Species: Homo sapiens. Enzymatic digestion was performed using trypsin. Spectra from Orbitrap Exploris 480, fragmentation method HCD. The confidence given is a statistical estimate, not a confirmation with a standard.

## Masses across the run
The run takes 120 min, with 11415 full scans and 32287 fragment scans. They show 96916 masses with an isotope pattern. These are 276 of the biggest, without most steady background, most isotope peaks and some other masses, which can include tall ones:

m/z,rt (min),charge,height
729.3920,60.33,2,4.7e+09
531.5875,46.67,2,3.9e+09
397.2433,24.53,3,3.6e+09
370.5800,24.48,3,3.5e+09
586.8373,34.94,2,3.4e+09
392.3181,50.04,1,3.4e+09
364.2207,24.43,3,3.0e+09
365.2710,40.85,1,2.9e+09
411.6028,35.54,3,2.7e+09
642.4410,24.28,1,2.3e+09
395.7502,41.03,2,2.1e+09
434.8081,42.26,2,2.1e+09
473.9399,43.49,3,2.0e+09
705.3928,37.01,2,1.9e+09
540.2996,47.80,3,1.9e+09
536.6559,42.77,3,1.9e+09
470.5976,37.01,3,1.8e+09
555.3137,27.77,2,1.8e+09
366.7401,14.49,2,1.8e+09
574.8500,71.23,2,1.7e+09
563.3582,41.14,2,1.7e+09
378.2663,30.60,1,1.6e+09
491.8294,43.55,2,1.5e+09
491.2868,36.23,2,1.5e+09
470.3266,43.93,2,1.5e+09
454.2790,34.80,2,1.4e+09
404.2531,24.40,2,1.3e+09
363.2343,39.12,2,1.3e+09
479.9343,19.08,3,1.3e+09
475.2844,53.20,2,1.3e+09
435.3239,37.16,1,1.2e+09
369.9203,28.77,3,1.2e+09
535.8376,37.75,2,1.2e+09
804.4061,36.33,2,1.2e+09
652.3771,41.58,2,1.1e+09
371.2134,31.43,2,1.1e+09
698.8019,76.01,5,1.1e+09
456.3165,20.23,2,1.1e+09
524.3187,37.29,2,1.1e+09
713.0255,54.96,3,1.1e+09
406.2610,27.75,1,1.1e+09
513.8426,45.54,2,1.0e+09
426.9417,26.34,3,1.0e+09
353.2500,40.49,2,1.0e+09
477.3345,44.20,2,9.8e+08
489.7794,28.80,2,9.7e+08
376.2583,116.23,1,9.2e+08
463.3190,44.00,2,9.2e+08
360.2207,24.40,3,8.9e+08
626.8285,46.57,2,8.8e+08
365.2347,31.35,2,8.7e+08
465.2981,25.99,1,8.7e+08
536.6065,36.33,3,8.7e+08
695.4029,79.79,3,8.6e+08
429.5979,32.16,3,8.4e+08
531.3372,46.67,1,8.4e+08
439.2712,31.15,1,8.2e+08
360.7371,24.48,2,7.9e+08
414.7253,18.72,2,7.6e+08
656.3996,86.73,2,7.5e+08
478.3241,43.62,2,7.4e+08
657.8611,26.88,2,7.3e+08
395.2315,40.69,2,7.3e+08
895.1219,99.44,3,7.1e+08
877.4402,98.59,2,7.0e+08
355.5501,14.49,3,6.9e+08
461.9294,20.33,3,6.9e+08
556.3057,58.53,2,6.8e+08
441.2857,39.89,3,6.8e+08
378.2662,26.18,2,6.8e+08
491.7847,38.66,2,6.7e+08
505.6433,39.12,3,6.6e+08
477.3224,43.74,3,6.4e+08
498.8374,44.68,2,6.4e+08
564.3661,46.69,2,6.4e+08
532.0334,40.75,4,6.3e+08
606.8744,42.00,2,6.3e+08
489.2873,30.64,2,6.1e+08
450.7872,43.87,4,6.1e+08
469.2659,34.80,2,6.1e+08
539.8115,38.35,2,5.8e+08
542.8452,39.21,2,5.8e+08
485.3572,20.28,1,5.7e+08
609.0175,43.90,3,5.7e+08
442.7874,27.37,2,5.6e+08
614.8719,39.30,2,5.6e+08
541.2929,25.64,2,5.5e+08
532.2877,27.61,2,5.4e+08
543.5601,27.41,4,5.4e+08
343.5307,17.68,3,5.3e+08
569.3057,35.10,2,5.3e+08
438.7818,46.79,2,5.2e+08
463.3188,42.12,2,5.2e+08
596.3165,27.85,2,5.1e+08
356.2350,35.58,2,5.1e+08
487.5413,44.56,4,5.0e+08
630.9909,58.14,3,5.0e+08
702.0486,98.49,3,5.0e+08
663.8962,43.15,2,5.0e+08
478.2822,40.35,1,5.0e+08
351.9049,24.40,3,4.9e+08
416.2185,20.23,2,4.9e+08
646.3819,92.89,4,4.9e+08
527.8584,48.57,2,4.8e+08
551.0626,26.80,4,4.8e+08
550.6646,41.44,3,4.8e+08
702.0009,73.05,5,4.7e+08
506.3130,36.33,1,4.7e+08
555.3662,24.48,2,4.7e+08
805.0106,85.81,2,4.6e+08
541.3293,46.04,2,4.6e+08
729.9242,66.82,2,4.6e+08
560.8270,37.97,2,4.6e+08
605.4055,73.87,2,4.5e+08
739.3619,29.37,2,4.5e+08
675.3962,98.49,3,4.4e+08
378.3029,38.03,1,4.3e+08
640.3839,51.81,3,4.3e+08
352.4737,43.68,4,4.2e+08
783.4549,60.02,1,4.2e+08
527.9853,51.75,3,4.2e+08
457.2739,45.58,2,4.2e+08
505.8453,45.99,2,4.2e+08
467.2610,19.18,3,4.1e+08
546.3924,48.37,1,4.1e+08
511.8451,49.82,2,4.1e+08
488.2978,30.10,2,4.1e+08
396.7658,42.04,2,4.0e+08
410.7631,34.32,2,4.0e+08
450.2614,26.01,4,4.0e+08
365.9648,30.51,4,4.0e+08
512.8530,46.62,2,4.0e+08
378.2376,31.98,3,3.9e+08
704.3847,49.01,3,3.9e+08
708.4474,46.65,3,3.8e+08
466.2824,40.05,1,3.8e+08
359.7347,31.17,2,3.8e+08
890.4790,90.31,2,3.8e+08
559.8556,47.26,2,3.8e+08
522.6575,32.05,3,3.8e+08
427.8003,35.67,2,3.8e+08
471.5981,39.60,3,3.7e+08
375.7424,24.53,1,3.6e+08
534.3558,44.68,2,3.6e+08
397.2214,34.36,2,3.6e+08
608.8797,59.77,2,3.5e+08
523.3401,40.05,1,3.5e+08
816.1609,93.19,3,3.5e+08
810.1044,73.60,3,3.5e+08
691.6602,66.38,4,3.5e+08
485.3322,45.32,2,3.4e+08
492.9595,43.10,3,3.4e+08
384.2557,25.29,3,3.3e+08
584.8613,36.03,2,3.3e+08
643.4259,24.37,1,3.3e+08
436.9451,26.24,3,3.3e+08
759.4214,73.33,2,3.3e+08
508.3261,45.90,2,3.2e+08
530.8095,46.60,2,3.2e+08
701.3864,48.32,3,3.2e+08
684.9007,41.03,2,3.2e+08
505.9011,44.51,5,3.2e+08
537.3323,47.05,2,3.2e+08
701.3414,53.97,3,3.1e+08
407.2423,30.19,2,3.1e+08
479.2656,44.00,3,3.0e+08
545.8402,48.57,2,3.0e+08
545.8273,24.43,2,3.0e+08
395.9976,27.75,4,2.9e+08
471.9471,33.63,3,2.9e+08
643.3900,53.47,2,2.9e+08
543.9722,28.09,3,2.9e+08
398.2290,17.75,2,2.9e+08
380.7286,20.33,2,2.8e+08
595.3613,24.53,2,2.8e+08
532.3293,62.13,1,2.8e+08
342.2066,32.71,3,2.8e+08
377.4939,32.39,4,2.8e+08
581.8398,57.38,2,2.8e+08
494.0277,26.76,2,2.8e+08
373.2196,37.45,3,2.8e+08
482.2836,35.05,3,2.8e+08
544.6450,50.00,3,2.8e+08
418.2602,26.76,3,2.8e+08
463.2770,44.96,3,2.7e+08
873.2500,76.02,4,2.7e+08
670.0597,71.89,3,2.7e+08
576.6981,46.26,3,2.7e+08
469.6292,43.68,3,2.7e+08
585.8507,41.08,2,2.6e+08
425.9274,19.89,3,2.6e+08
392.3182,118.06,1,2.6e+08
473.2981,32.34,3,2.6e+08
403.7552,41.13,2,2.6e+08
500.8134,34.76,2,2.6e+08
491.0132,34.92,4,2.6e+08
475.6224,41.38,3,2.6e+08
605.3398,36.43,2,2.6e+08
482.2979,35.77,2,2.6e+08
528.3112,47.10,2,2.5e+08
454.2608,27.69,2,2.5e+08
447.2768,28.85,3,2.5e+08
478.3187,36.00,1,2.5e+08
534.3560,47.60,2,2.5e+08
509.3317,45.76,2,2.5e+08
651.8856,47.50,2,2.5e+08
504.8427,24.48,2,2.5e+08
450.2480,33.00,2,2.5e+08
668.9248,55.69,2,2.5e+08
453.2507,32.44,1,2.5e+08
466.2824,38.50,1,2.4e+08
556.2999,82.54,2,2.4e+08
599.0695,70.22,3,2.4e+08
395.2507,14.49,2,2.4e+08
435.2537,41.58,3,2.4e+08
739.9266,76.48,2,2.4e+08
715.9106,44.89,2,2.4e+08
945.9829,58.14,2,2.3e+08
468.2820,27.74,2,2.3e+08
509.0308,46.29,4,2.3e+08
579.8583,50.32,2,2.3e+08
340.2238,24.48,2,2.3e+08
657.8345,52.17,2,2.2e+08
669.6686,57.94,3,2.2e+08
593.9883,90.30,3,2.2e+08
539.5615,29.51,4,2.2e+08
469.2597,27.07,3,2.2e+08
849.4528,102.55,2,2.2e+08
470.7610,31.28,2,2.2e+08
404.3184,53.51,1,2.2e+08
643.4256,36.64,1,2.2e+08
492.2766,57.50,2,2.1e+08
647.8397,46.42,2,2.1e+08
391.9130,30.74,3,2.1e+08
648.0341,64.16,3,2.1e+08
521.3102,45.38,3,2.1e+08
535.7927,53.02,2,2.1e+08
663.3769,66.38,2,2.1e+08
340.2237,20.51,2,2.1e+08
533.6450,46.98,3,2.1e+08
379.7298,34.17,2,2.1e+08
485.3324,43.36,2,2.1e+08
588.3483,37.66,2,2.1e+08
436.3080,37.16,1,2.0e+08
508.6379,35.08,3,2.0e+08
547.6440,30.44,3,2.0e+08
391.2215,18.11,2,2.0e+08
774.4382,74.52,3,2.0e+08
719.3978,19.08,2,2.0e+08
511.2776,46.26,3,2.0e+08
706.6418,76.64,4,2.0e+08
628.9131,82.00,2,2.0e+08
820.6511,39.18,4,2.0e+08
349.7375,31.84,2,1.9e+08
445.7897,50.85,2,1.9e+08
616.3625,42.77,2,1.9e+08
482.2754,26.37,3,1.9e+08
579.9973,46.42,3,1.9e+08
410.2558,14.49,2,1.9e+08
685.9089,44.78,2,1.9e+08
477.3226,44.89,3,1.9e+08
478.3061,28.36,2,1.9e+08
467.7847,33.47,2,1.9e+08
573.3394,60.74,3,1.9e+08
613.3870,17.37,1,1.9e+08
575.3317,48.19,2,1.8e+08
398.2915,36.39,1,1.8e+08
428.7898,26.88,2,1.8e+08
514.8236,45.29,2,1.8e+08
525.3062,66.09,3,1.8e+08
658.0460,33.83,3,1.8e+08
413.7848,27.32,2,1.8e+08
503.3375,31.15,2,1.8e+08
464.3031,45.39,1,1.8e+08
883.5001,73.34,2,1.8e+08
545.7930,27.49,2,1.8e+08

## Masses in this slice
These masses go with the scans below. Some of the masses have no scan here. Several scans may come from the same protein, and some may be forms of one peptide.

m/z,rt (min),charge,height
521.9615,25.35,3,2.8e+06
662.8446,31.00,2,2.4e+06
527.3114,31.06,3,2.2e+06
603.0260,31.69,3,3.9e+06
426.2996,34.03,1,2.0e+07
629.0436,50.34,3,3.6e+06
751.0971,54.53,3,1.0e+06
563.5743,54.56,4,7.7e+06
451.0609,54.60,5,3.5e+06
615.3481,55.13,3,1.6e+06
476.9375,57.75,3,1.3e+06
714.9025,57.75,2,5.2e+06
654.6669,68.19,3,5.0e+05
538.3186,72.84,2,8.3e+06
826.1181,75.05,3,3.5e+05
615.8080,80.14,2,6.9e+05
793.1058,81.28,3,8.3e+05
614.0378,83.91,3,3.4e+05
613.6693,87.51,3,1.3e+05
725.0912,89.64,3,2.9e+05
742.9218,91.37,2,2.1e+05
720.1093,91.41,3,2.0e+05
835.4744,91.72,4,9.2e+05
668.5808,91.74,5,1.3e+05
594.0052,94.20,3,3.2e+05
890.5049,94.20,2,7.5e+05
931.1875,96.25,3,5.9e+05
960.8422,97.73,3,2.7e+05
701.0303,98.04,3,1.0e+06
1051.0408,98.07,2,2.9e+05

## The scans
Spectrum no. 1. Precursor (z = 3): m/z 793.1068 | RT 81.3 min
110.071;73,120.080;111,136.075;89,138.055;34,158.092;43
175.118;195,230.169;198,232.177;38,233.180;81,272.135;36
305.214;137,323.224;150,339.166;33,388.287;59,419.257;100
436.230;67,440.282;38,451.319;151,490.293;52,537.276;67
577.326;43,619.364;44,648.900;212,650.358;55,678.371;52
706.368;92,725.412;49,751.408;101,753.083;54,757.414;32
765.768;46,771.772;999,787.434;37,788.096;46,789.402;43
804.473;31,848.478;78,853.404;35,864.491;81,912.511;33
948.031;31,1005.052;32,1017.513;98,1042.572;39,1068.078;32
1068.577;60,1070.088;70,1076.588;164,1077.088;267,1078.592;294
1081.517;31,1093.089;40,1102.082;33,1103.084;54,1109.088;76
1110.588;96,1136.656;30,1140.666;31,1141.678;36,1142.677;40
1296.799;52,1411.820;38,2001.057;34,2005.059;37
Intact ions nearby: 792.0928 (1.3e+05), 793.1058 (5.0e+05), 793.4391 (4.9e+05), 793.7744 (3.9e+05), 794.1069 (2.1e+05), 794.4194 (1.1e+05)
Annotation:
y1: 175.118
y3: 436.230
y4: 537.276
y5: 650.358
y6: 751.408
y7: 864.491
y8: 1296.799
y8²⁺: 648.900
y9: 1411.820
b1: 419.257
b2: 490.293
b3: 577.326
b4: 706.368
b5: 853.404
b7: 1081.517
b8²⁺: 757.414
y1-NH3: 158.092
y2-NH3: 272.135
b5-CH4SO: 789.402
b7-CH4SO: 1017.513
b11-NH3²⁺: 912.511
b14-H2O²⁺: 1093.089
a4: 678.371
parent-CH4SO³⁺: 771.772
parent-NH3³⁺: 787.434
Imm-F: 120.080
tag ion: 305.214
Best candidate: (tmtpro)-NASEM(ox)IDK(tmtpro)LTLTFNR
Match confidence: 99%
Alternatives: none

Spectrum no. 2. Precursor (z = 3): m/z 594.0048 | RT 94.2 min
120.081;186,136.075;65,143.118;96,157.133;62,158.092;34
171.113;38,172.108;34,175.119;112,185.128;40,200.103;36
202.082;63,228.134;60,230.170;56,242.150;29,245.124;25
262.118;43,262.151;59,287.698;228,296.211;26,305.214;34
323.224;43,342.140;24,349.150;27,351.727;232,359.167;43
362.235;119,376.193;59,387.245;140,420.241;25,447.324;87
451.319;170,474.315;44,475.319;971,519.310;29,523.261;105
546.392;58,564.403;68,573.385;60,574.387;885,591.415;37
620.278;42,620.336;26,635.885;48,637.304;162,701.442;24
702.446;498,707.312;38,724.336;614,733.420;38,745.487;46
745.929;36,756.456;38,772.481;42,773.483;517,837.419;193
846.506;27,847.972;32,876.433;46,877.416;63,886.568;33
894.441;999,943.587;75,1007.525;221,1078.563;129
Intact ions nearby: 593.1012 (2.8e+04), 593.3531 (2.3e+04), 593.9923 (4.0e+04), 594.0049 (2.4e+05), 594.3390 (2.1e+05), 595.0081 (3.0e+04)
Annotation:
y1: 175.119
y2: 262.151
y3: 376.193
y4: 523.261
y5: 637.304
y6: 724.336
y7: 837.419
y8: 894.441
y9: 1007.525
y10: 1078.563
b1: 362.235
b2: 475.319
b3: 574.387
b4: 702.446
b5: 773.483
b6: 886.568
b7: 943.587
y1-NH3: 158.092
y2-NH3: 245.124
y3-NH3: 359.167
y5-NH3: 620.278
y6-NH3: 707.312
y8-H2O: 876.433
y8-NH3: 877.416
b5-NH3: 756.456
a2: 447.324
a3: 546.392
a5: 745.487
LG-CO internal: 143.118
AL-CO internal: 157.133
LG internal: 171.113
QA-CO internal: 172.108
AL internal: 185.128
QA internal: 200.103
SN internal: 202.082
VQ internal: 228.134
ALG internal: 242.150
NF internal: 262.118
SNF internal: 349.150
Imm-F: 120.081
tag ion: 305.214
Best candidate: (tmtpro)-GLVQALGLSNFNSR
Match confidence: 99%
Alternatives: none

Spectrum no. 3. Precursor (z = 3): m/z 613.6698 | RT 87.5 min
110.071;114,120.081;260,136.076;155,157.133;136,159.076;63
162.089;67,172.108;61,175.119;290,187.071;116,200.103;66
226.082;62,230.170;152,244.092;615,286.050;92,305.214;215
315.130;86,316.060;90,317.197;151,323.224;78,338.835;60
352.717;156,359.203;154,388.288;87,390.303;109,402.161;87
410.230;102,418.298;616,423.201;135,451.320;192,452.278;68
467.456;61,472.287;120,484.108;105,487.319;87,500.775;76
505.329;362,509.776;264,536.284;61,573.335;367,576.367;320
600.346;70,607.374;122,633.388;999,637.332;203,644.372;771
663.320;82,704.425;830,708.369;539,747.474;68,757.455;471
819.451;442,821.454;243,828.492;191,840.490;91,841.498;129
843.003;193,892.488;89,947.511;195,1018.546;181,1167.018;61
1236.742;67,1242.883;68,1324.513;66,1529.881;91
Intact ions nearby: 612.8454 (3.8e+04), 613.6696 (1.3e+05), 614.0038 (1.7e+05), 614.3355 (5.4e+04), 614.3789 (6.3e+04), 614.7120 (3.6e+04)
Annotation:
y1: 175.119
y3: 423.201
y4: 536.284
y5: 637.332
y6: 708.369
y7: 821.454
y8: 892.488
b1: 418.298
b2: 505.329
b3: 576.367
b4: 633.388
b5: 704.425
b6: 819.451
b7: 947.511
b8: 1018.546
y3-CH4SO: 359.203
y4-CH4SO: 472.287
y5-CH4SO: 573.335
y6-CH4SO: 644.372
y7-CH4SO: 757.455
y8-CH4SO: 828.492
b2-H2O: 487.319
a1: 390.303
SA internal: 159.076
QA-CO internal: 172.108
AD internal: 187.071
QA internal: 200.103
DQ internal: 244.092
ADQ internal: 315.130
tag ion: 305.214
Best candidate: (tmtpro)-ISAGADQALATLTM(ox)R
Match confidence: 99%
Alternatives: none

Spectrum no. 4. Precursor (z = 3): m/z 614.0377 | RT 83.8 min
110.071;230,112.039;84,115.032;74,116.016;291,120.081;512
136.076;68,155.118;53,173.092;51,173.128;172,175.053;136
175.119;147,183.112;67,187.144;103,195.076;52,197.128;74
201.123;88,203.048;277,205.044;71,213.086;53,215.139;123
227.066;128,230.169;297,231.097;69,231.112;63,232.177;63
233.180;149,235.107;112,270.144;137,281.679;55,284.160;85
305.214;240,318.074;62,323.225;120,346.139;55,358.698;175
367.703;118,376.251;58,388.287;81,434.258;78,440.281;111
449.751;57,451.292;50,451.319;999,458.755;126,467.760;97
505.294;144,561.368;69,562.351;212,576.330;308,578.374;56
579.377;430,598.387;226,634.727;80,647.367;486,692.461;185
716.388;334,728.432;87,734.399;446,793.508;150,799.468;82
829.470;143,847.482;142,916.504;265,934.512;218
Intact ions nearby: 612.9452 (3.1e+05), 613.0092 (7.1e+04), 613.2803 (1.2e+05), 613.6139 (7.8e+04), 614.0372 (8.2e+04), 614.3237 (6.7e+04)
Annotation:
y1: 451.319
y2: 579.377
y3: 692.461
y4: 793.508
b1: 434.258
b2: 505.294
b3: 576.330
b4: 647.367
b5: 734.399
b6: 847.482
b7: 934.512
y2-H2O: 561.368
y2-NH3: 562.351
y2-NH3²⁺: 281.679
b5-H2O: 716.388
b6-H2O: 829.470
b7-H2O: 916.504
SL-CO internal: 173.128
SL-H2O internal: 183.112
LT-CO internal: 187.144
LT-H2O internal: 197.128
SL internal: 201.123
LT internal: 215.139
tag ion: 305.214
Best candidate: (tmtpro)-EAAASLSLTLQK(tmtpro)
Match confidence: 99%
Alternatives: none

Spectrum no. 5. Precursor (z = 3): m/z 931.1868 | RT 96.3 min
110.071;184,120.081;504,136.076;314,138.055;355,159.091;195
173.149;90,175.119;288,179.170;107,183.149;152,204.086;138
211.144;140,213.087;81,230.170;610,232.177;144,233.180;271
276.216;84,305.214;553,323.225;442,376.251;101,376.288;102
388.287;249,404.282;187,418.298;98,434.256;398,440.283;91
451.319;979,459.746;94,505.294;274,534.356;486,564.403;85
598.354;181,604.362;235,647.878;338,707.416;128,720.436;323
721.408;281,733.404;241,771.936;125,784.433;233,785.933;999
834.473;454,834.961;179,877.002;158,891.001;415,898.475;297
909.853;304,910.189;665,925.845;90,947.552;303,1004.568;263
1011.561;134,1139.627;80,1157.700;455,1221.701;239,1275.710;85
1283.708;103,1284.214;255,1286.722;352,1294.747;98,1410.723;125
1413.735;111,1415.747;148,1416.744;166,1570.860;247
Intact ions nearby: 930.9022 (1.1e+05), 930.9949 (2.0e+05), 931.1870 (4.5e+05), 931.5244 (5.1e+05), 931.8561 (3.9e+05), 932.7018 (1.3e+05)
Annotation:
y1: 451.319
y2: 598.354
y3: 784.433
y4: 898.475
y5: 1011.561
y7: 1221.701
b1: 434.256
b2: 505.294
b3: 604.362
b4: 733.404
b6: 1294.747
b6²⁺: 647.878
b7²⁺: 721.408
b8: 1570.860
b8²⁺: 785.933
b10²⁺: 891.001
b11²⁺: 947.552
b12²⁺: 1004.568
y2-CH4SO: 534.356
y3-CH4SO: 720.436
y4-CH4SO: 834.473
y7-CH4SO: 1157.700
parent-CH4SO³⁺: 909.853
PL-CO internal: 183.149
PL internal: 211.144
Imm-F: 120.081
Imm-W: 159.091
tag ion: 305.214
parent-CH4SO³⁺ 13C: 910.189
Best candidate: (tmtpro)-EAVEK(tmtpro)EFEPLLNWM(ox)K(tmtpro)
Match confidence: 99%
Alternatives: none

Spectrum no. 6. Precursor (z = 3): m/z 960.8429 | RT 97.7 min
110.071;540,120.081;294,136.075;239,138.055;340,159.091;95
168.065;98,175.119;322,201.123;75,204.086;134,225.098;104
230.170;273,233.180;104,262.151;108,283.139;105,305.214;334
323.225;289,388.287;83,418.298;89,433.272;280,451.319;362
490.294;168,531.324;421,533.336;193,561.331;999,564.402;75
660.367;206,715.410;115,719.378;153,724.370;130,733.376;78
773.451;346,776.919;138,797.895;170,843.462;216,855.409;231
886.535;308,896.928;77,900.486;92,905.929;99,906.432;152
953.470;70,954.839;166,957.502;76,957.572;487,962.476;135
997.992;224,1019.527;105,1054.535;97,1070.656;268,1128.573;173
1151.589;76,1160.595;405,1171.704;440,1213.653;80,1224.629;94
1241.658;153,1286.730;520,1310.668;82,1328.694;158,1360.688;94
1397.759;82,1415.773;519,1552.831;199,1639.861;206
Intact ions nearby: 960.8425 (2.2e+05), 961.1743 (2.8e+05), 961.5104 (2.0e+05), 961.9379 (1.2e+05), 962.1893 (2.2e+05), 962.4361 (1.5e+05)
Annotation:
y1: 175.119
y2: 262.151
y5: 531.324
y6: 660.367
y7: 773.451
y8: 886.535
y9: 957.572
y10: 1070.656
y11: 1171.704
y12: 1286.730
y13: 1415.773
y14: 1552.831
y14²⁺: 776.919
y15: 1639.861
y21²⁺: 1019.527
y24²⁺: 1160.595
y26²⁺: 1224.629
b1: 433.272
b2: 490.294
b3: 561.331
b5: 715.410
b6: 843.462
b7: 900.486
b8: 957.502
b11: 1128.573
b12: 1241.658
b13: 1328.694
b14²⁺: 733.376
b15²⁺: 797.895
b16²⁺: 855.409
b17²⁺: 905.929
b18²⁺: 962.476
b19²⁺: 997.992
b20²⁺: 1054.535
y13-H2O: 1397.759
y24-H2O²⁺: 1151.589
b13-H2O: 1310.668
b14-H2O²⁺: 724.370
b17-H2O²⁺: 896.928
b18-H2O²⁺: 953.470
a3: 533.336
a12: 1213.653
parent-H2O³⁺: 954.839
LS internal: 201.123
SH internal: 225.098
PGQ internal: 283.139
Imm-H: 110.071
tag ion: 305.214
b17²⁺ 13C: 906.432
Best candidate: (tmtpro)-QGAPGQGGGGGLSHEDTLALLEGLVSR
Match confidence: 99%
Alternatives: none

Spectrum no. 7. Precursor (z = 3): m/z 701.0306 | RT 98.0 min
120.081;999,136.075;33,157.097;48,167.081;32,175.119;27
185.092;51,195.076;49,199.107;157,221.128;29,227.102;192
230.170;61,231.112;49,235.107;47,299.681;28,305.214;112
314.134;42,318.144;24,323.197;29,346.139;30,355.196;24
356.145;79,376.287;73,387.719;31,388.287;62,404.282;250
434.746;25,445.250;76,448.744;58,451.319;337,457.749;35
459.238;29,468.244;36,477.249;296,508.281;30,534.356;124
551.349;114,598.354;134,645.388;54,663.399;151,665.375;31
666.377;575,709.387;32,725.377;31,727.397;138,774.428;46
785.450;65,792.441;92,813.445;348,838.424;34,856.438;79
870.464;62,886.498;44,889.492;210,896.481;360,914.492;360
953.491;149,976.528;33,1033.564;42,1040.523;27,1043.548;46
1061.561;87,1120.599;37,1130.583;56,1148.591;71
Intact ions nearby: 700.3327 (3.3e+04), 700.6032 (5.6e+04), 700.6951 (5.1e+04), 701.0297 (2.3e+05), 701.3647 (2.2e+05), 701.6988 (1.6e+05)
Annotation:
y1: 451.319
y2: 598.354
y2²⁺: 299.681
y3: 727.397
y4: 856.438
y5: 953.491
y5²⁺: 477.249
y6: 1040.523
b1: 404.282
b2: 551.349
b3: 666.377
b4: 813.445
b5: 914.492
b6: 1061.561
b7: 1148.591
y2-CH4SO: 534.356
y3-CH4SO: 663.399
y3-H2O: 709.387
y3-H2O²⁺: 355.196
y4-CH4SO: 792.441
y4-H2O: 838.424
y5-CH4SO: 889.492
y5-CH4SO²⁺: 445.250
y5-H2O²⁺: 468.244
y6-CH4SO: 976.528
b5-H2O: 896.481
b6-H2O: 1043.548
b7-H2O: 1130.583
a1: 376.287
a4: 785.450
a5: 886.498
a6: 1033.564
a7: 1120.599
SP-CO internal: 157.097
SP-H2O internal: 167.081
SP internal: 185.092
PE-CO internal: 199.107
PE internal: 227.102
FS internal: 235.107
SPE internal: 314.134
PEE internal: 356.145
Imm-F: 120.081
tag ion: 305.214
Best candidate: (tmtpro)-VFDFTFSPEEM(ox)K(tmtpro)
Match confidence: 99%
Alternatives: none

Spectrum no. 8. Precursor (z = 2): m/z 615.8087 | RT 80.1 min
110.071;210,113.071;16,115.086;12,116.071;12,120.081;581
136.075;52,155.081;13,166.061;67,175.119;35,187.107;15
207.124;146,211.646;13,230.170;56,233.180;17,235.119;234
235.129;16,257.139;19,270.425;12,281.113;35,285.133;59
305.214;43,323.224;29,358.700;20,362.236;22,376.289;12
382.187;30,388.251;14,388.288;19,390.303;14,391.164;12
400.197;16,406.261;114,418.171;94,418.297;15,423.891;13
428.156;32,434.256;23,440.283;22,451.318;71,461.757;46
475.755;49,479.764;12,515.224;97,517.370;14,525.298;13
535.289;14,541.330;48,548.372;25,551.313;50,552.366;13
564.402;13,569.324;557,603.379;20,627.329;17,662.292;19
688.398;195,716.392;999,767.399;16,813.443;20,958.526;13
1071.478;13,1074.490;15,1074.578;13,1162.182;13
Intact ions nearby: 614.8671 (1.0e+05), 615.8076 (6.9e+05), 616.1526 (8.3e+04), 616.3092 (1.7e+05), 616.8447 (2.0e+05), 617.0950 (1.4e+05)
Annotation:
y2: 281.113
y3: 418.171
y4: 515.224
y5: 662.292
b1: 406.261
b2: 569.324
b3: 716.392
b4: 813.443
b5²⁺: 475.755
b2-H2O: 551.313
a2: 541.330
a3: 688.398
PH-CO internal: 207.124
PH internal: 235.119
HF-CO internal: 257.139
HF internal: 285.133
FPH internal: 382.187
Imm-H: 110.071
Imm-F: 120.081
Imm-Y: 136.075
tag ion: 305.214
Best candidate: (tmtpro)-TYFPHFD
Match confidence: 95%
Alternatives: none

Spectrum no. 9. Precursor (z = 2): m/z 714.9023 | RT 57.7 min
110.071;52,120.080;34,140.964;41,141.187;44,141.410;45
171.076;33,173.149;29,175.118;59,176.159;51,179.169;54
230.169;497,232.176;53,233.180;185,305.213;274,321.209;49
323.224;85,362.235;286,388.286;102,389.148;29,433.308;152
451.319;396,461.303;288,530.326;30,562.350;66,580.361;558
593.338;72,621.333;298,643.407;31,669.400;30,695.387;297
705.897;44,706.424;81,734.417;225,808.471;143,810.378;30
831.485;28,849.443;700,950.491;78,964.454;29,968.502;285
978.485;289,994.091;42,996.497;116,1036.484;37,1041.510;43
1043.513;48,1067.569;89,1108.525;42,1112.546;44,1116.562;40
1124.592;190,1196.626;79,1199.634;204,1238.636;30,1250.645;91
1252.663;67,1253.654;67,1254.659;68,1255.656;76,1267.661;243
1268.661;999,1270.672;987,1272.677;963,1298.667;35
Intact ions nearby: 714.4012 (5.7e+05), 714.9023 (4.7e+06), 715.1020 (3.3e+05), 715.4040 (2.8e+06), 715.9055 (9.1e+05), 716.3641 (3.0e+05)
Annotation:
y1: 451.319
y2: 580.361
y3: 695.387
y4: 808.471
y5: 968.502
y6: 1067.569
b1: 362.235
b2: 461.303
b3: 621.333
b4: 734.417
b5: 849.443
b6: 978.485
y2-H2O: 562.350
y5-H2O: 950.491
a2: 433.308
a3: 593.338
a4: 706.424
parent-H2O²⁺: 705.897
C(cam)LN(deam) internal: 389.148
tag ion: 305.213
Best candidate: (tmtpro)-GVC(cam)LN(deam)EK(tmtpro)
Match confidence: 99%
Alternatives: none

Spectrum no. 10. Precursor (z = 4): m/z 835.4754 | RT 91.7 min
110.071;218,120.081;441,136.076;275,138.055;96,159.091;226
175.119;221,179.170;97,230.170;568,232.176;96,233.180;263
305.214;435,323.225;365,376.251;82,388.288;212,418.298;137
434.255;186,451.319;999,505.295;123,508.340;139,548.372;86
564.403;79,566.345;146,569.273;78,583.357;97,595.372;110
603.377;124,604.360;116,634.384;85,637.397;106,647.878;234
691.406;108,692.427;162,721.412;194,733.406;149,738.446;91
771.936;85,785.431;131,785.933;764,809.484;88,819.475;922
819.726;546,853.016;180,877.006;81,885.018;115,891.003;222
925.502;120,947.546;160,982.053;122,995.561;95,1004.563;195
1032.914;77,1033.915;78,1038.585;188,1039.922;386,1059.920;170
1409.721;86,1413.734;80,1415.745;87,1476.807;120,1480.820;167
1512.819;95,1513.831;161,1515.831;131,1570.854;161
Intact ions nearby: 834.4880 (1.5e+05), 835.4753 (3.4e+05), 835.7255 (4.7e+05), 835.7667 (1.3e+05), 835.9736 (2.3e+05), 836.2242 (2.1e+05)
Against scan 5, the neutral mass is about 547.33 Da heavier. Recurring here: scan 5's b6²⁺, b7²⁺, b8, b8²⁺, b10²⁺, b11²⁺, b12²⁺ and y1.
Annotation:
y1: 451.319
y2: 566.345
y9²⁺: 885.018
b1: 434.255
b2: 505.295
b3: 604.360
b4: 733.406
b5²⁺: 583.357
b6²⁺: 647.878
b7²⁺: 721.412
b8: 1570.854
b8²⁺: 785.933
b10²⁺: 891.003
b11²⁺: 947.546
b12²⁺: 1004.563
y9-CH4SO²⁺: 853.016
b12-H2O²⁺: 995.561
parent-CH4SO⁴⁺: 819.475
Imm-F: 120.081
Imm-W: 159.091
tag ion: 305.214
parent-CH4SO⁴⁺ 13C: 819.726
Best candidate: (tmtpro)-EAVEK(tmtpro)EFEPLLNWM(ox)K(tmtpro)DK(tmtpro)
Match confidence: 99%
Alternatives: none

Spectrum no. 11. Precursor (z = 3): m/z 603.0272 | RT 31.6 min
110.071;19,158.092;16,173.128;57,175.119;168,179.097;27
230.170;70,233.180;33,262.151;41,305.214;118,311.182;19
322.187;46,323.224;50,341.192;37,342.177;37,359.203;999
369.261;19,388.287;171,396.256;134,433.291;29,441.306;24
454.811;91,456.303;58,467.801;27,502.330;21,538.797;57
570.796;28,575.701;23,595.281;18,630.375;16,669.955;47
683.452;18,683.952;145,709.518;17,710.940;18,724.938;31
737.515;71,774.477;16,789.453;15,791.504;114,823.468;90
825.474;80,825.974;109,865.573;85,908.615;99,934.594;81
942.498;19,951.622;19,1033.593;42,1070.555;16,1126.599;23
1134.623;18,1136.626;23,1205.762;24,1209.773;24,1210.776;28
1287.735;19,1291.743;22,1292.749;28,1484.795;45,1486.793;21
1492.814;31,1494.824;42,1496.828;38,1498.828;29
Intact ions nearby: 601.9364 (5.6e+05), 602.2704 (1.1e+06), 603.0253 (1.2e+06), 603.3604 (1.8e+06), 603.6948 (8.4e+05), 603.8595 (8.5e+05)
Annotation:
y1: 175.119
y2: 262.151
y3: 359.203
y4: 791.504
y4²⁺: 396.256
y5: 942.498
y6: 1070.555
b1: 737.515
b1²⁺: 369.261
b2: 865.573
b2²⁺: 433.291
b4²⁺: 724.938
y1-NH3: 158.092
y3-H2O: 341.192
y3-NH3: 342.177
y4-NH3: 774.477
a1: 709.518
tag ion: 305.214
Best candidate: (tmtpro)-K(tmtpro)QC(triox)K(tmtpro)PSR
Match confidence: 90%
Alternatives: none

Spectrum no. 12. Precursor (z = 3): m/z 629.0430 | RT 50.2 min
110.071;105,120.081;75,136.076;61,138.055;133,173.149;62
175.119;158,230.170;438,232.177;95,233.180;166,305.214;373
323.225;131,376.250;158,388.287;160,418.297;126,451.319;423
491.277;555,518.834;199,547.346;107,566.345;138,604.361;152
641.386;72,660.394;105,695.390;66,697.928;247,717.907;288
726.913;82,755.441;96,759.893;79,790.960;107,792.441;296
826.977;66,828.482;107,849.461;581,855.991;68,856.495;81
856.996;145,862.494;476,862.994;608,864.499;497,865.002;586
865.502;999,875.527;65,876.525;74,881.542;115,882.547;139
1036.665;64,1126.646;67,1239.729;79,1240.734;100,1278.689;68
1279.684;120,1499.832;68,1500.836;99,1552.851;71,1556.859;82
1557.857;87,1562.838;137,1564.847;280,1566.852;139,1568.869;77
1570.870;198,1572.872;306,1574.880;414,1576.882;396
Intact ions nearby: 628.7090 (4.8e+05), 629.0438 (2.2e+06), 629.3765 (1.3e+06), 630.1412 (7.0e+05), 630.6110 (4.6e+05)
Annotation:
y1: 451.319
y2: 566.345
y3: 695.390
y4: 792.441
y5: 849.461
y6²⁺: 641.386
y7²⁺: 697.928
y8²⁺: 755.441
b1: 376.250
b2: 491.277
b3: 604.361
b4: 1036.665
b4²⁺: 518.834
b5²⁺: 547.346
b7²⁺: 660.394
b8²⁺: 717.907
tag ion: 305.214
Best candidate: (tmtpro)-ADIK(tmtpro)GPEDK(tmtpro)
Match confidence: 99%
Alternatives: none

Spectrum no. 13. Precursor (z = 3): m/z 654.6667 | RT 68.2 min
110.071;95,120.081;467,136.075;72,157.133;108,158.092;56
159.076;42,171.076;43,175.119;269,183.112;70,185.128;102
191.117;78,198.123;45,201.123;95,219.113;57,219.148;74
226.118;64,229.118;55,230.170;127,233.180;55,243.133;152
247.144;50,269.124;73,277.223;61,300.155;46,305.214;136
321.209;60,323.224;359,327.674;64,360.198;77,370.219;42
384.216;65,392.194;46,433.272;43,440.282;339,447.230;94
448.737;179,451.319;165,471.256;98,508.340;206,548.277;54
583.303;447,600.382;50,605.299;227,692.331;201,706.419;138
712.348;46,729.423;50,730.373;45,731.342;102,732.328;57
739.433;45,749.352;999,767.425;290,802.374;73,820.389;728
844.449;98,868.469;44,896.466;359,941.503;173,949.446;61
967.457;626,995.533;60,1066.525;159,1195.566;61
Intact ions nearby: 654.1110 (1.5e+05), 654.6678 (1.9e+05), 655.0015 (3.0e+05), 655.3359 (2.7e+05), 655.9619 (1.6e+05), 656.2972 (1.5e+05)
Annotation:
y1: 175.119
y3: 360.198
y4: 447.230
y5: 548.277
y6: 605.299
y7: 692.331
y8: 749.352
y9: 820.389
y10: 967.457
y11: 1066.525
y12: 1195.566
b2: 583.303
b4: 767.425
b5: 896.466
b6: 995.533
y1-NH3: 158.092
y8-H2O: 731.342
y8-NH3: 732.328
y9-H2O: 802.374
y10-H2O: 949.446
a1: 440.282
a4: 739.433
a5: 868.469
AL-CO internal: 157.133
GT internal: 159.076
AL internal: 185.128
FA-CO internal: 191.117
EV-CO internal: 201.123
FA internal: 219.113
VF-CO internal: 219.148
EV internal: 229.118
LE internal: 243.133
VF internal: 247.144
DAL internal: 300.155
Imm-F: 120.081
Imm-Y: 136.075
tag ion: 305.214
Best candidate: (tmtpro)-YDALEVFAGSGTSGQR
Match confidence: 99%
Alternatives: none

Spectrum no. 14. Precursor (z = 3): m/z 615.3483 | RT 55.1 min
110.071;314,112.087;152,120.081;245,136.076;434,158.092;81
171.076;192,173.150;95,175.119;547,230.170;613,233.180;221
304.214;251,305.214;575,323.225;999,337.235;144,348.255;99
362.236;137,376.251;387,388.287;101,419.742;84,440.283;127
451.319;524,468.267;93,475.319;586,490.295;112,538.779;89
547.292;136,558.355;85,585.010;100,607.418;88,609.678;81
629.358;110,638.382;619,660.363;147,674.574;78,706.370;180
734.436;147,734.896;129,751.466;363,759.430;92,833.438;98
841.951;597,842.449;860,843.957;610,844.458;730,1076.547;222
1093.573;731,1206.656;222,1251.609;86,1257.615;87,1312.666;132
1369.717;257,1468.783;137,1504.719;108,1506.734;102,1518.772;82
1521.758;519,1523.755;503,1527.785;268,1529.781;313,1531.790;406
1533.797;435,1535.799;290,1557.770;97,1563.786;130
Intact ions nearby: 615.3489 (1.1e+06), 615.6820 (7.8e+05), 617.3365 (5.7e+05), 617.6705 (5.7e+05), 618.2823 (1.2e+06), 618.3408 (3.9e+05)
Annotation:
y1: 451.319
y2: 607.418
y2²⁺: 304.214
y6: 1093.573
y6²⁺: 547.292
y7: 1206.656
y8: 1369.717
y9: 1468.783
y9²⁺: 734.896
b1: 376.251
b2: 475.319
b3: 638.382
b4: 751.466
y6-NH3: 1076.547
y6-NH3²⁺: 538.779
a1: 348.255
parent-NH3³⁺: 609.678
Imm-R-NH3: 112.087
Imm-Y: 136.076
tag ion: 305.214
Best candidate: (tmtpro)-AVYLPNC(cam)DRK(tmtpro)
Match confidence: 99%
Alternatives: none

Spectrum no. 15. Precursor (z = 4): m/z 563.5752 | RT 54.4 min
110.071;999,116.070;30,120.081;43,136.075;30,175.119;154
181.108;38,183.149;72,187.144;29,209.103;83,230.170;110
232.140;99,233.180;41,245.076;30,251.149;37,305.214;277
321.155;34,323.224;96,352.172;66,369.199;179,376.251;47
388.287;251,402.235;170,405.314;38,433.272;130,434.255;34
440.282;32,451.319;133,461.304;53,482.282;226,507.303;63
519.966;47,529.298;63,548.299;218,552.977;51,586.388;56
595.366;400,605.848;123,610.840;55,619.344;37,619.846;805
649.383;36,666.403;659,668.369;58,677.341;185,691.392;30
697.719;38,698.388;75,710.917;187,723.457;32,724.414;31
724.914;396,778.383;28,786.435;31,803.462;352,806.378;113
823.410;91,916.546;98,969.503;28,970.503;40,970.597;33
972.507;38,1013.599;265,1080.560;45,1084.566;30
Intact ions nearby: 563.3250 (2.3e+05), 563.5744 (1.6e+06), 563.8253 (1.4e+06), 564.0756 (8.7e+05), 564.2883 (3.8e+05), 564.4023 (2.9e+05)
Annotation:
y1: 175.119
y2: 232.140
y3: 369.199
y4: 482.282
y5: 595.366
y6: 666.403
y7: 803.462
y7²⁺: 402.235
y8: 916.546
y9: 1013.599
y9²⁺: 507.303
y10²⁺: 723.457
b1: 433.272
b2: 548.299
b3: 677.341
b4: 806.378
b5²⁺: 619.846
b6²⁺: 668.369
b7²⁺: 724.914
b8³⁺: 529.298
b9³⁺: 552.977
y3-NH3: 352.172
y6-NH3: 649.383
y7-NH3: 786.435
b5-H2O²⁺: 610.840
HA-CO internal: 181.108
HA internal: 209.103
DE internal: 245.076
LH internal: 251.149
EEK(tmtpro) internal: 691.392
Imm-H: 110.071
tag ion: 305.214
Best candidate: (tmtpro)-QDEEK(tmtpro)PLHALLHGR
Match confidence: 99%
Alternatives: none

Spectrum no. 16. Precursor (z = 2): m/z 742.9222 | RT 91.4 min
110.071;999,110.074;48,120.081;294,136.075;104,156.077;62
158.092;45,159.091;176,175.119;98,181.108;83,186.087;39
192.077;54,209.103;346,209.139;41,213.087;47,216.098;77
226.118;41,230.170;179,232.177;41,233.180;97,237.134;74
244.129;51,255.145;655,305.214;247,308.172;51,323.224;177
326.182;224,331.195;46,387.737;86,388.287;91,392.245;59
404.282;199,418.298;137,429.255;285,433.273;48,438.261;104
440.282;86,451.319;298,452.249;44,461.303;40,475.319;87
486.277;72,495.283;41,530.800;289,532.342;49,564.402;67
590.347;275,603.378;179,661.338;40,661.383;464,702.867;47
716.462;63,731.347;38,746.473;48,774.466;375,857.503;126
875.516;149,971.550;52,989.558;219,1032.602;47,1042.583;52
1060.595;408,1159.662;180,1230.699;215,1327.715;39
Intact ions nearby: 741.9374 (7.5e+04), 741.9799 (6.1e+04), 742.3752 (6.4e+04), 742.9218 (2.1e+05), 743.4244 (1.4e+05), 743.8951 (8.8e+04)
Annotation:
y2: 255.145
y3: 326.182
b1: 404.282
b2: 475.319
b3: 590.347
b4: 661.383
b5: 774.466
b6: 875.516
b7: 989.558
b8: 1060.595
b9: 1159.662
b10: 1230.699
y2-H2O: 237.134
y3-H2O: 308.172
b6-H2O: 857.503
b7-H2O: 971.550
b8-H2O: 1042.583
a5: 746.473
a8: 1032.602
NA-CO internal: 158.092
AH-CO internal: 181.108
NA internal: 186.087
AH internal: 209.103
TN internal: 216.098
Imm-H: 110.071
tag ion: 305.214
Best candidate: (tmtpro)-VADALTNAVAHV
Match confidence: 99%
Alternatives: none

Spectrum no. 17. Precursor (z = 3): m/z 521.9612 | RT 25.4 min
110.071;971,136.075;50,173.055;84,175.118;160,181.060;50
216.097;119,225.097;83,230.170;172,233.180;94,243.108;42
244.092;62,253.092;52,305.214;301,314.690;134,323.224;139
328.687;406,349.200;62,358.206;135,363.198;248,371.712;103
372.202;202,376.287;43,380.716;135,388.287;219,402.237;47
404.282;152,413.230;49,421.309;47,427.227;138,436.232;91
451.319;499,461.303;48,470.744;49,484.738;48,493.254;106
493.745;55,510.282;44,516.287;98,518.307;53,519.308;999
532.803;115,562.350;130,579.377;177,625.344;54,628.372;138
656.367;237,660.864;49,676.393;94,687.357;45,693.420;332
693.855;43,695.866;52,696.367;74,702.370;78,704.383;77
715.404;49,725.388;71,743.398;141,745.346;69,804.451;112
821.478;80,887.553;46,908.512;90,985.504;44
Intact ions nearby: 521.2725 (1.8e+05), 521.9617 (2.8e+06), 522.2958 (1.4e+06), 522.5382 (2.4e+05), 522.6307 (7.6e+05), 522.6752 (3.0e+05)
Annotation:
y1: 451.319
y2: 579.377
y3: 693.420
y4: 821.478
y5: 908.512
b1: 404.282
b2: 519.308
b3: 656.367
b3²⁺: 328.687
b4: 743.398
b4²⁺: 372.202
b5²⁺: 436.232
b6: 985.504
b6²⁺: 493.254
y2-NH3: 562.350
y3-NH3: 676.393
y4-NH3: 804.451
b4-H2O: 725.388
b4-H2O²⁺: 363.198
b5-H2O²⁺: 427.227
b6-NH3²⁺: 484.738
a1: 376.287
a3: 628.372
a4: 715.404
parent-NH3³⁺: 516.287
SQ internal: 216.097
HS internal: 225.097
QN internal: 243.108
DH internal: 253.092
Imm-H: 110.071
tag ion: 305.214
Best candidate: (tmtpro)-VDHSQNQK(tmtpro)
Match confidence: 99%
Alternatives: none

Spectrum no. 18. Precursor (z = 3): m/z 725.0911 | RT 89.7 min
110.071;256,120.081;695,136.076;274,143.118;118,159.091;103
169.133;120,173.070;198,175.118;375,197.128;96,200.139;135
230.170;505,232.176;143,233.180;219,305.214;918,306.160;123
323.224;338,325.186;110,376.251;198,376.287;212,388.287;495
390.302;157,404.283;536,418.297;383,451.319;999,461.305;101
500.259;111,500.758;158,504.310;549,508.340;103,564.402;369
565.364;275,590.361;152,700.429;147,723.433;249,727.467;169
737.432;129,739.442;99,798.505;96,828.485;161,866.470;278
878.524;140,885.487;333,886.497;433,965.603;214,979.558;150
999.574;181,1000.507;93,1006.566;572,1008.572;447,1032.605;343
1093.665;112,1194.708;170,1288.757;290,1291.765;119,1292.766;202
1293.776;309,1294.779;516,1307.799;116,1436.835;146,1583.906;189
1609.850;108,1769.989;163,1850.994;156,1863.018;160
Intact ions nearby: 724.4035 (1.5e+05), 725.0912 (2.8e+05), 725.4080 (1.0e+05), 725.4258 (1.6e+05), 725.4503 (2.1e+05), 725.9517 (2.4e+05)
Annotation:
y1: 175.118
y6: 965.603
y7: 1093.665
y8: 1194.708
y9: 1307.799
y10: 1436.835
y11: 1583.906
y12: 1769.989
y12²⁺: 885.487
b1: 404.283
b2: 590.361
b3: 737.432
b4: 866.470
b5: 979.558
a1: 376.287
Imm-F: 120.081
Imm-W: 159.091
tag ion: 305.214
Best candidate: (tmtpro)-VWFELTQGSITK(tmtpro)R
Match confidence: 99%
Alternatives: none

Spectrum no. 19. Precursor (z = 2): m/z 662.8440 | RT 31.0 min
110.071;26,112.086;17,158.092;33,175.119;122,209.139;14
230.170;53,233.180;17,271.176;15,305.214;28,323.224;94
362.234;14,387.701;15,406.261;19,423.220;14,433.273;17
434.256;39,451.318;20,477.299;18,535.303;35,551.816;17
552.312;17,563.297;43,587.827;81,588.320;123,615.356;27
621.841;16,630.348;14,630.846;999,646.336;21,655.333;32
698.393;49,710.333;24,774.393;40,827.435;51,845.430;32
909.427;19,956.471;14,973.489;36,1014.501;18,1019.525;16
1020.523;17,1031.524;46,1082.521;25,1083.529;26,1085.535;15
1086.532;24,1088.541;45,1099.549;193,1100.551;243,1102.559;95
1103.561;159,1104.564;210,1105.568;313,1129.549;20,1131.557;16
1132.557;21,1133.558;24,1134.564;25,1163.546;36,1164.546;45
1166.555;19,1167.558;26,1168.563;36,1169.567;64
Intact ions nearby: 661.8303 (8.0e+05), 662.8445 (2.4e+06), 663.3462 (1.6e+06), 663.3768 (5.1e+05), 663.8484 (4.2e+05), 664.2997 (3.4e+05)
Annotation:
y1: 175.119
y5: 615.356
b1: 434.256
b2: 563.297
b3: 710.333
b5: 909.427
y1-NH3: 158.092
y2-NH3: 271.176
y6-CH4SO: 698.393
y7-CH4SO: 827.435
b3-CH4SO: 646.336
b4-CH4SO: 774.393
b5-CH4SO: 845.430
b6-CH4SO: 973.489
b7-H2O: 1132.557
a1: 406.261
a2: 535.303
parent-CH4SO²⁺: 630.846
Imm-R-NH3: 112.086
tag ion: 305.214
b7-H2O 13C: 1133.558
b7-H2O 13C2: 1134.564
Best candidate: (tmtpro)-EEM(ox)QAQLR
Match confidence: 90%
Alternatives: none

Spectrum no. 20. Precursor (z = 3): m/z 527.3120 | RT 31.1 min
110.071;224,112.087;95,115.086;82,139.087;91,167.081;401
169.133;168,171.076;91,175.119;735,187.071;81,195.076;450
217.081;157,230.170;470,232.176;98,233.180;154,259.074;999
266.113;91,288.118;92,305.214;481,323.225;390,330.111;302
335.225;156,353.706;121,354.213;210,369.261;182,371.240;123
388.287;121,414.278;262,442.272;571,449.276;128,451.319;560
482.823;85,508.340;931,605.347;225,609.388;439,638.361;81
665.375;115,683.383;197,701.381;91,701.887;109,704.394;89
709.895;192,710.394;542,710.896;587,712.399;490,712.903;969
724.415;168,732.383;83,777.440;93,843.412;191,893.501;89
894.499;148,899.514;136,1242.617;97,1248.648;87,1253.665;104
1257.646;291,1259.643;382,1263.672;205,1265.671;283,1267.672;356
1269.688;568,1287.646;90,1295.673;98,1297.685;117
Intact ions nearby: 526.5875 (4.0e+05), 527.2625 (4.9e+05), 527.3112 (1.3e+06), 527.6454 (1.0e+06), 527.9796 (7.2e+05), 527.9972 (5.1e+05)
Annotation:
y1: 175.119
y3: 371.240
y6: 683.383
y7: 843.412
b1²⁺: 369.261
b2²⁺: 449.276
b5²⁺: 605.347
y3-NH3: 354.213
y6-H2O: 665.375
Imm-R-NH3: 112.087
tag ion: 305.214
Best candidate: (tmtpro)-K(tmtpro)C(cam)PSQPVR
Match confidence: 90%
Alternatives: none

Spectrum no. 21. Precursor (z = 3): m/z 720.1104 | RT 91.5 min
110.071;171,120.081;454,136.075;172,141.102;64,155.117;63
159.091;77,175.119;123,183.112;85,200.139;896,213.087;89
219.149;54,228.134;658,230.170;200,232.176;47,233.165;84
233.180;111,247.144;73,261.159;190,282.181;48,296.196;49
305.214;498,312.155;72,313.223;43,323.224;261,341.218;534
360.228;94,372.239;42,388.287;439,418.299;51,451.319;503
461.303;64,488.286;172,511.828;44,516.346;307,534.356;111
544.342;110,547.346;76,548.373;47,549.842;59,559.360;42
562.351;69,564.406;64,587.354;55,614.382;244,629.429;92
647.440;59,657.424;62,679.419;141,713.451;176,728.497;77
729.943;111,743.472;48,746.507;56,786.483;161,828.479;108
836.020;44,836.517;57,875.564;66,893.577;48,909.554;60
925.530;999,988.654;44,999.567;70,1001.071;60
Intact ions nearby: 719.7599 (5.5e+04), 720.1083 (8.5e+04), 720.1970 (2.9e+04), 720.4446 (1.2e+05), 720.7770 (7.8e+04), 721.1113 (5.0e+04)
Annotation:
y1: 451.319
y2: 614.382
y3: 713.451
y4: 828.479
y5: 925.530
y6²⁺: 679.419
y7²⁺: 729.943
y8²⁺: 786.483
y9²⁺: 836.020
y10²⁺: 909.554
b2: 228.134
b3: 341.218
b4: 488.286
b5: 587.354
a2: 200.139
a3: 313.223
a5: 559.360
PD internal: 213.087
FV-CO internal: 219.149
LF-CO internal: 233.165
FV internal: 247.144
LF internal: 261.159
PDV internal: 312.155
LFV internal: 360.228
TK(tmtpro)-H2O internal: 516.346
TK(tmtpro) internal: 534.356
ITK(tmtpro)-H2O internal: 629.429
ITK(tmtpro) internal: 647.440
VITK(tmtpro) internal: 746.507
Imm-F: 120.081
Imm-Y: 136.075
tag ion: 305.214
y9²⁺ 13C: 836.517
Best candidate: NILFVITK(tmtpro)PDVYK(tmtpro)
Match confidence: 99%
Alternatives: none

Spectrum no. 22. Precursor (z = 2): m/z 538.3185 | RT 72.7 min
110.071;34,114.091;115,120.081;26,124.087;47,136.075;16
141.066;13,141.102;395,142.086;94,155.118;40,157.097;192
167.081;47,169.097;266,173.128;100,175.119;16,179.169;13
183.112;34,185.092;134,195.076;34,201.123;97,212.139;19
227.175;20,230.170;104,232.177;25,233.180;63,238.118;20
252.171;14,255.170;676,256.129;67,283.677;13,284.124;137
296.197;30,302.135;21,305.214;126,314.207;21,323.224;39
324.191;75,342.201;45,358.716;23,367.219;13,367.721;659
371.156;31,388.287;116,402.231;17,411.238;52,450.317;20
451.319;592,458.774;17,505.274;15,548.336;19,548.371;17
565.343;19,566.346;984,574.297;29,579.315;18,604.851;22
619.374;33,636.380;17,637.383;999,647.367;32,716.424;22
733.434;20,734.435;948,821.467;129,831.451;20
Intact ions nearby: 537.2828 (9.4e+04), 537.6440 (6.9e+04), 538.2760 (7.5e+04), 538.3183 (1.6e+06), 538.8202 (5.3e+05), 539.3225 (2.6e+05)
Annotation:
y1: 451.319
y2: 566.346
y3: 637.383
y4: 734.435
y4²⁺: 367.721
y5: 821.467
y5²⁺: 411.238
b1: 142.086
b2: 255.170
b3: 342.201
y2-H2O: 548.336
y3-H2O: 619.374
y4-H2O: 716.424
y4-H2O²⁺: 358.716
y5-H2O²⁺: 402.231
y6-H2O²⁺: 458.774
b3-H2O: 324.191
a1: 114.091
a2: 227.175
a3: 314.207
PA-CO internal: 141.102
SP-CO internal: 157.097
SP-H2O internal: 167.081
PA internal: 169.097
LS-CO internal: 173.128
LS-H2O internal: 183.112
SP internal: 185.092
LS internal: 201.123
SPA-H2O internal: 238.118
SPA internal: 256.129
PAD internal: 284.124
SPAD internal: 371.156
tag ion: 305.214
Best candidate: (ac)-VLSPADK(tmtpro)
Match confidence: 99%
Alternatives: none

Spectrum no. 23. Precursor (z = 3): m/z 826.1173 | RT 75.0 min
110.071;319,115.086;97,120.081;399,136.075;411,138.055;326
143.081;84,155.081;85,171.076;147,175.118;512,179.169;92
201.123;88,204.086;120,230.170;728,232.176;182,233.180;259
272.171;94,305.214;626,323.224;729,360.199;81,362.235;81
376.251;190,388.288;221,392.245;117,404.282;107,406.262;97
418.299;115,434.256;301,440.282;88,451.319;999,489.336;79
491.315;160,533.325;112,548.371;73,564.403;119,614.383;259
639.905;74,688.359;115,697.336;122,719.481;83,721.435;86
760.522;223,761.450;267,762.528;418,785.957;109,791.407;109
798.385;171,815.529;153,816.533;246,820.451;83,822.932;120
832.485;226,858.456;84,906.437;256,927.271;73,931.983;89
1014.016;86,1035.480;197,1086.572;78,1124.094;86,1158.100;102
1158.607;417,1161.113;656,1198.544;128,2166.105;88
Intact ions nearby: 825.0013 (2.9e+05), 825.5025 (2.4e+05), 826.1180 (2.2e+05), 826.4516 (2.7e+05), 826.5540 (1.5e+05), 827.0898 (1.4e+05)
Annotation: no assignments
Best candidate: not identified

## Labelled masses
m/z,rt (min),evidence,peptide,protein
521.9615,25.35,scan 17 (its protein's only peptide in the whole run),(tmtpro)-VDHSQNQK(tmtpro),NAA50 (rests on one peptide)
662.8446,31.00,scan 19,(tmtpro)-EEM(ox)QAQLR,SUN2
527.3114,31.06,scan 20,(tmtpro)-K(tmtpro)C(cam)PSQPVR,PCOLCE
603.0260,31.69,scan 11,(tmtpro)-K(tmtpro)QC(triox)K(tmtpro)PSR,IGFBP5
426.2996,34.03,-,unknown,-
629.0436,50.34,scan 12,(tmtpro)-ADIK(tmtpro)GPEDK(tmtpro),ATP5F1C
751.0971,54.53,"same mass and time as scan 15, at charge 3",(tmtpro)-QDEEK(tmtpro)PLHALLHGR,IGFBP5
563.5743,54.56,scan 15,(tmtpro)-QDEEK(tmtpro)PLHALLHGR,IGFBP5
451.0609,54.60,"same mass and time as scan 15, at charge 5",(tmtpro)-QDEEK(tmtpro)PLHALLHGR,IGFBP5
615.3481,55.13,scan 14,(tmtpro)-AVYLPNC(cam)DRK(tmtpro),IGFBP5
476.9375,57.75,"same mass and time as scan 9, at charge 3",(tmtpro)-GVC(cam)LN(deam)EK(tmtpro),IGFBP5
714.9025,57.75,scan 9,(tmtpro)-GVC(cam)LN(deam)EK(tmtpro),IGFBP5
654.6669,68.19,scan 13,(tmtpro)-YDALEVFAGSGTSGQR,PCOLCE
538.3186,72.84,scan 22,(ac)-VLSPADK(tmtpro),HBA1 (or a close relative)
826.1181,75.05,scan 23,unknown,-
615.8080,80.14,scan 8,(tmtpro)-TYFPHFD,HBA1 (or a close relative)
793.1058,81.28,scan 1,(tmtpro)-NASEM(ox)IDK(tmtpro)LTLTFNR,ATP5F1C
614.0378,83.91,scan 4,(tmtpro)-EAAASLSLTLQK(tmtpro),SUN2
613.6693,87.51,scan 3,(tmtpro)-ISAGADQALATLTM(ox)R,TNS2
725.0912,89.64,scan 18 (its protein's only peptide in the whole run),(tmtpro)-VWFELTQGSITK(tmtpro)R,MMRN2 (rests on one peptide)
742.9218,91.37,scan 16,(tmtpro)-VADALTNAVAHV,HBA1 (or a close relative)
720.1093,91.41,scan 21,NILFVITK(tmtpro)PDVYK(tmtpro),NACA (or a close relative)
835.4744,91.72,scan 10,(tmtpro)-EAVEK(tmtpro)EFEPLLNWM(ox)K(tmtpro)DK(tmtpro),HSP90B1
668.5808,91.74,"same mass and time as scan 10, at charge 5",(tmtpro)-EAVEK(tmtpro)EFEPLLNWM(ox)K(tmtpro)DK(tmtpro),HSP90B1
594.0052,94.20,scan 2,(tmtpro)-GLVQALGLSNFNSR,AKR1A1
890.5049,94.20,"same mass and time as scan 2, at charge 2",(tmtpro)-GLVQALGLSNFNSR,AKR1A1
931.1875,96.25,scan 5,(tmtpro)-EAVEK(tmtpro)EFEPLLNWM(ox)K(tmtpro),HSP90B1
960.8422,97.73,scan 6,(tmtpro)-QGAPGQGGGGGLSHEDTLALLEGLVSR,SUN2
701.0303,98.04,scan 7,(tmtpro)-VFDFTFSPEEM(ox)K(tmtpro),AKR1A1
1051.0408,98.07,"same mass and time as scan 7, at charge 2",(tmtpro)-VFDFTFSPEEM(ox)K(tmtpro),AKR1A1

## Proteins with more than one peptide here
- Scans 1 and 12: 2 peptides of ATP synthase F(1) complex subunit gamma, mitochondrial (ATP5F1C, P36542). These scans cover residues 80-88 and 263-277 of its 298 residues.
- Scans 2 and 7: 2 peptides of Aldo-keto reductase family 1 member A1 (AKR1A1, P14550). These scans cover residues 154-167 and 276-287 of its 325 residues.
- Scans 4, 6 and 19: 3 peptides of SUN domain-containing protein 2 (SUN2, Q9UH99). These scans cover residues 312-338, 479-486 and 506-517 of its 717 residues.
- Scans 5 and 10: 2 peptides of Endoplasmin (HSP90B1, P14625). These scans cover residues 609-625 of its 803 residues.
- Scans 8, 16 and 22: 3 peptides of Hemoglobin subunit alpha (HBA1, P69905). These scans cover residues 2-8, 42-48 and 63-74 of its 142 residues. 1 of the peptides could also come from a close relative.
- Scans 9, 11, 14 and 15: 4 peptides of Insulin-like growth factor-binding protein 5 (IGFBP5, P24593). These scans cover residues 84-104, 213-222 and 228-234 of its 272 residues.
- Scans 13 and 20: 2 peptides of Procollagen C-endopeptidase enhancer 1 (PCOLCE, Q15113). These scans cover residues 92-107 and 436-443 of its 449 residues.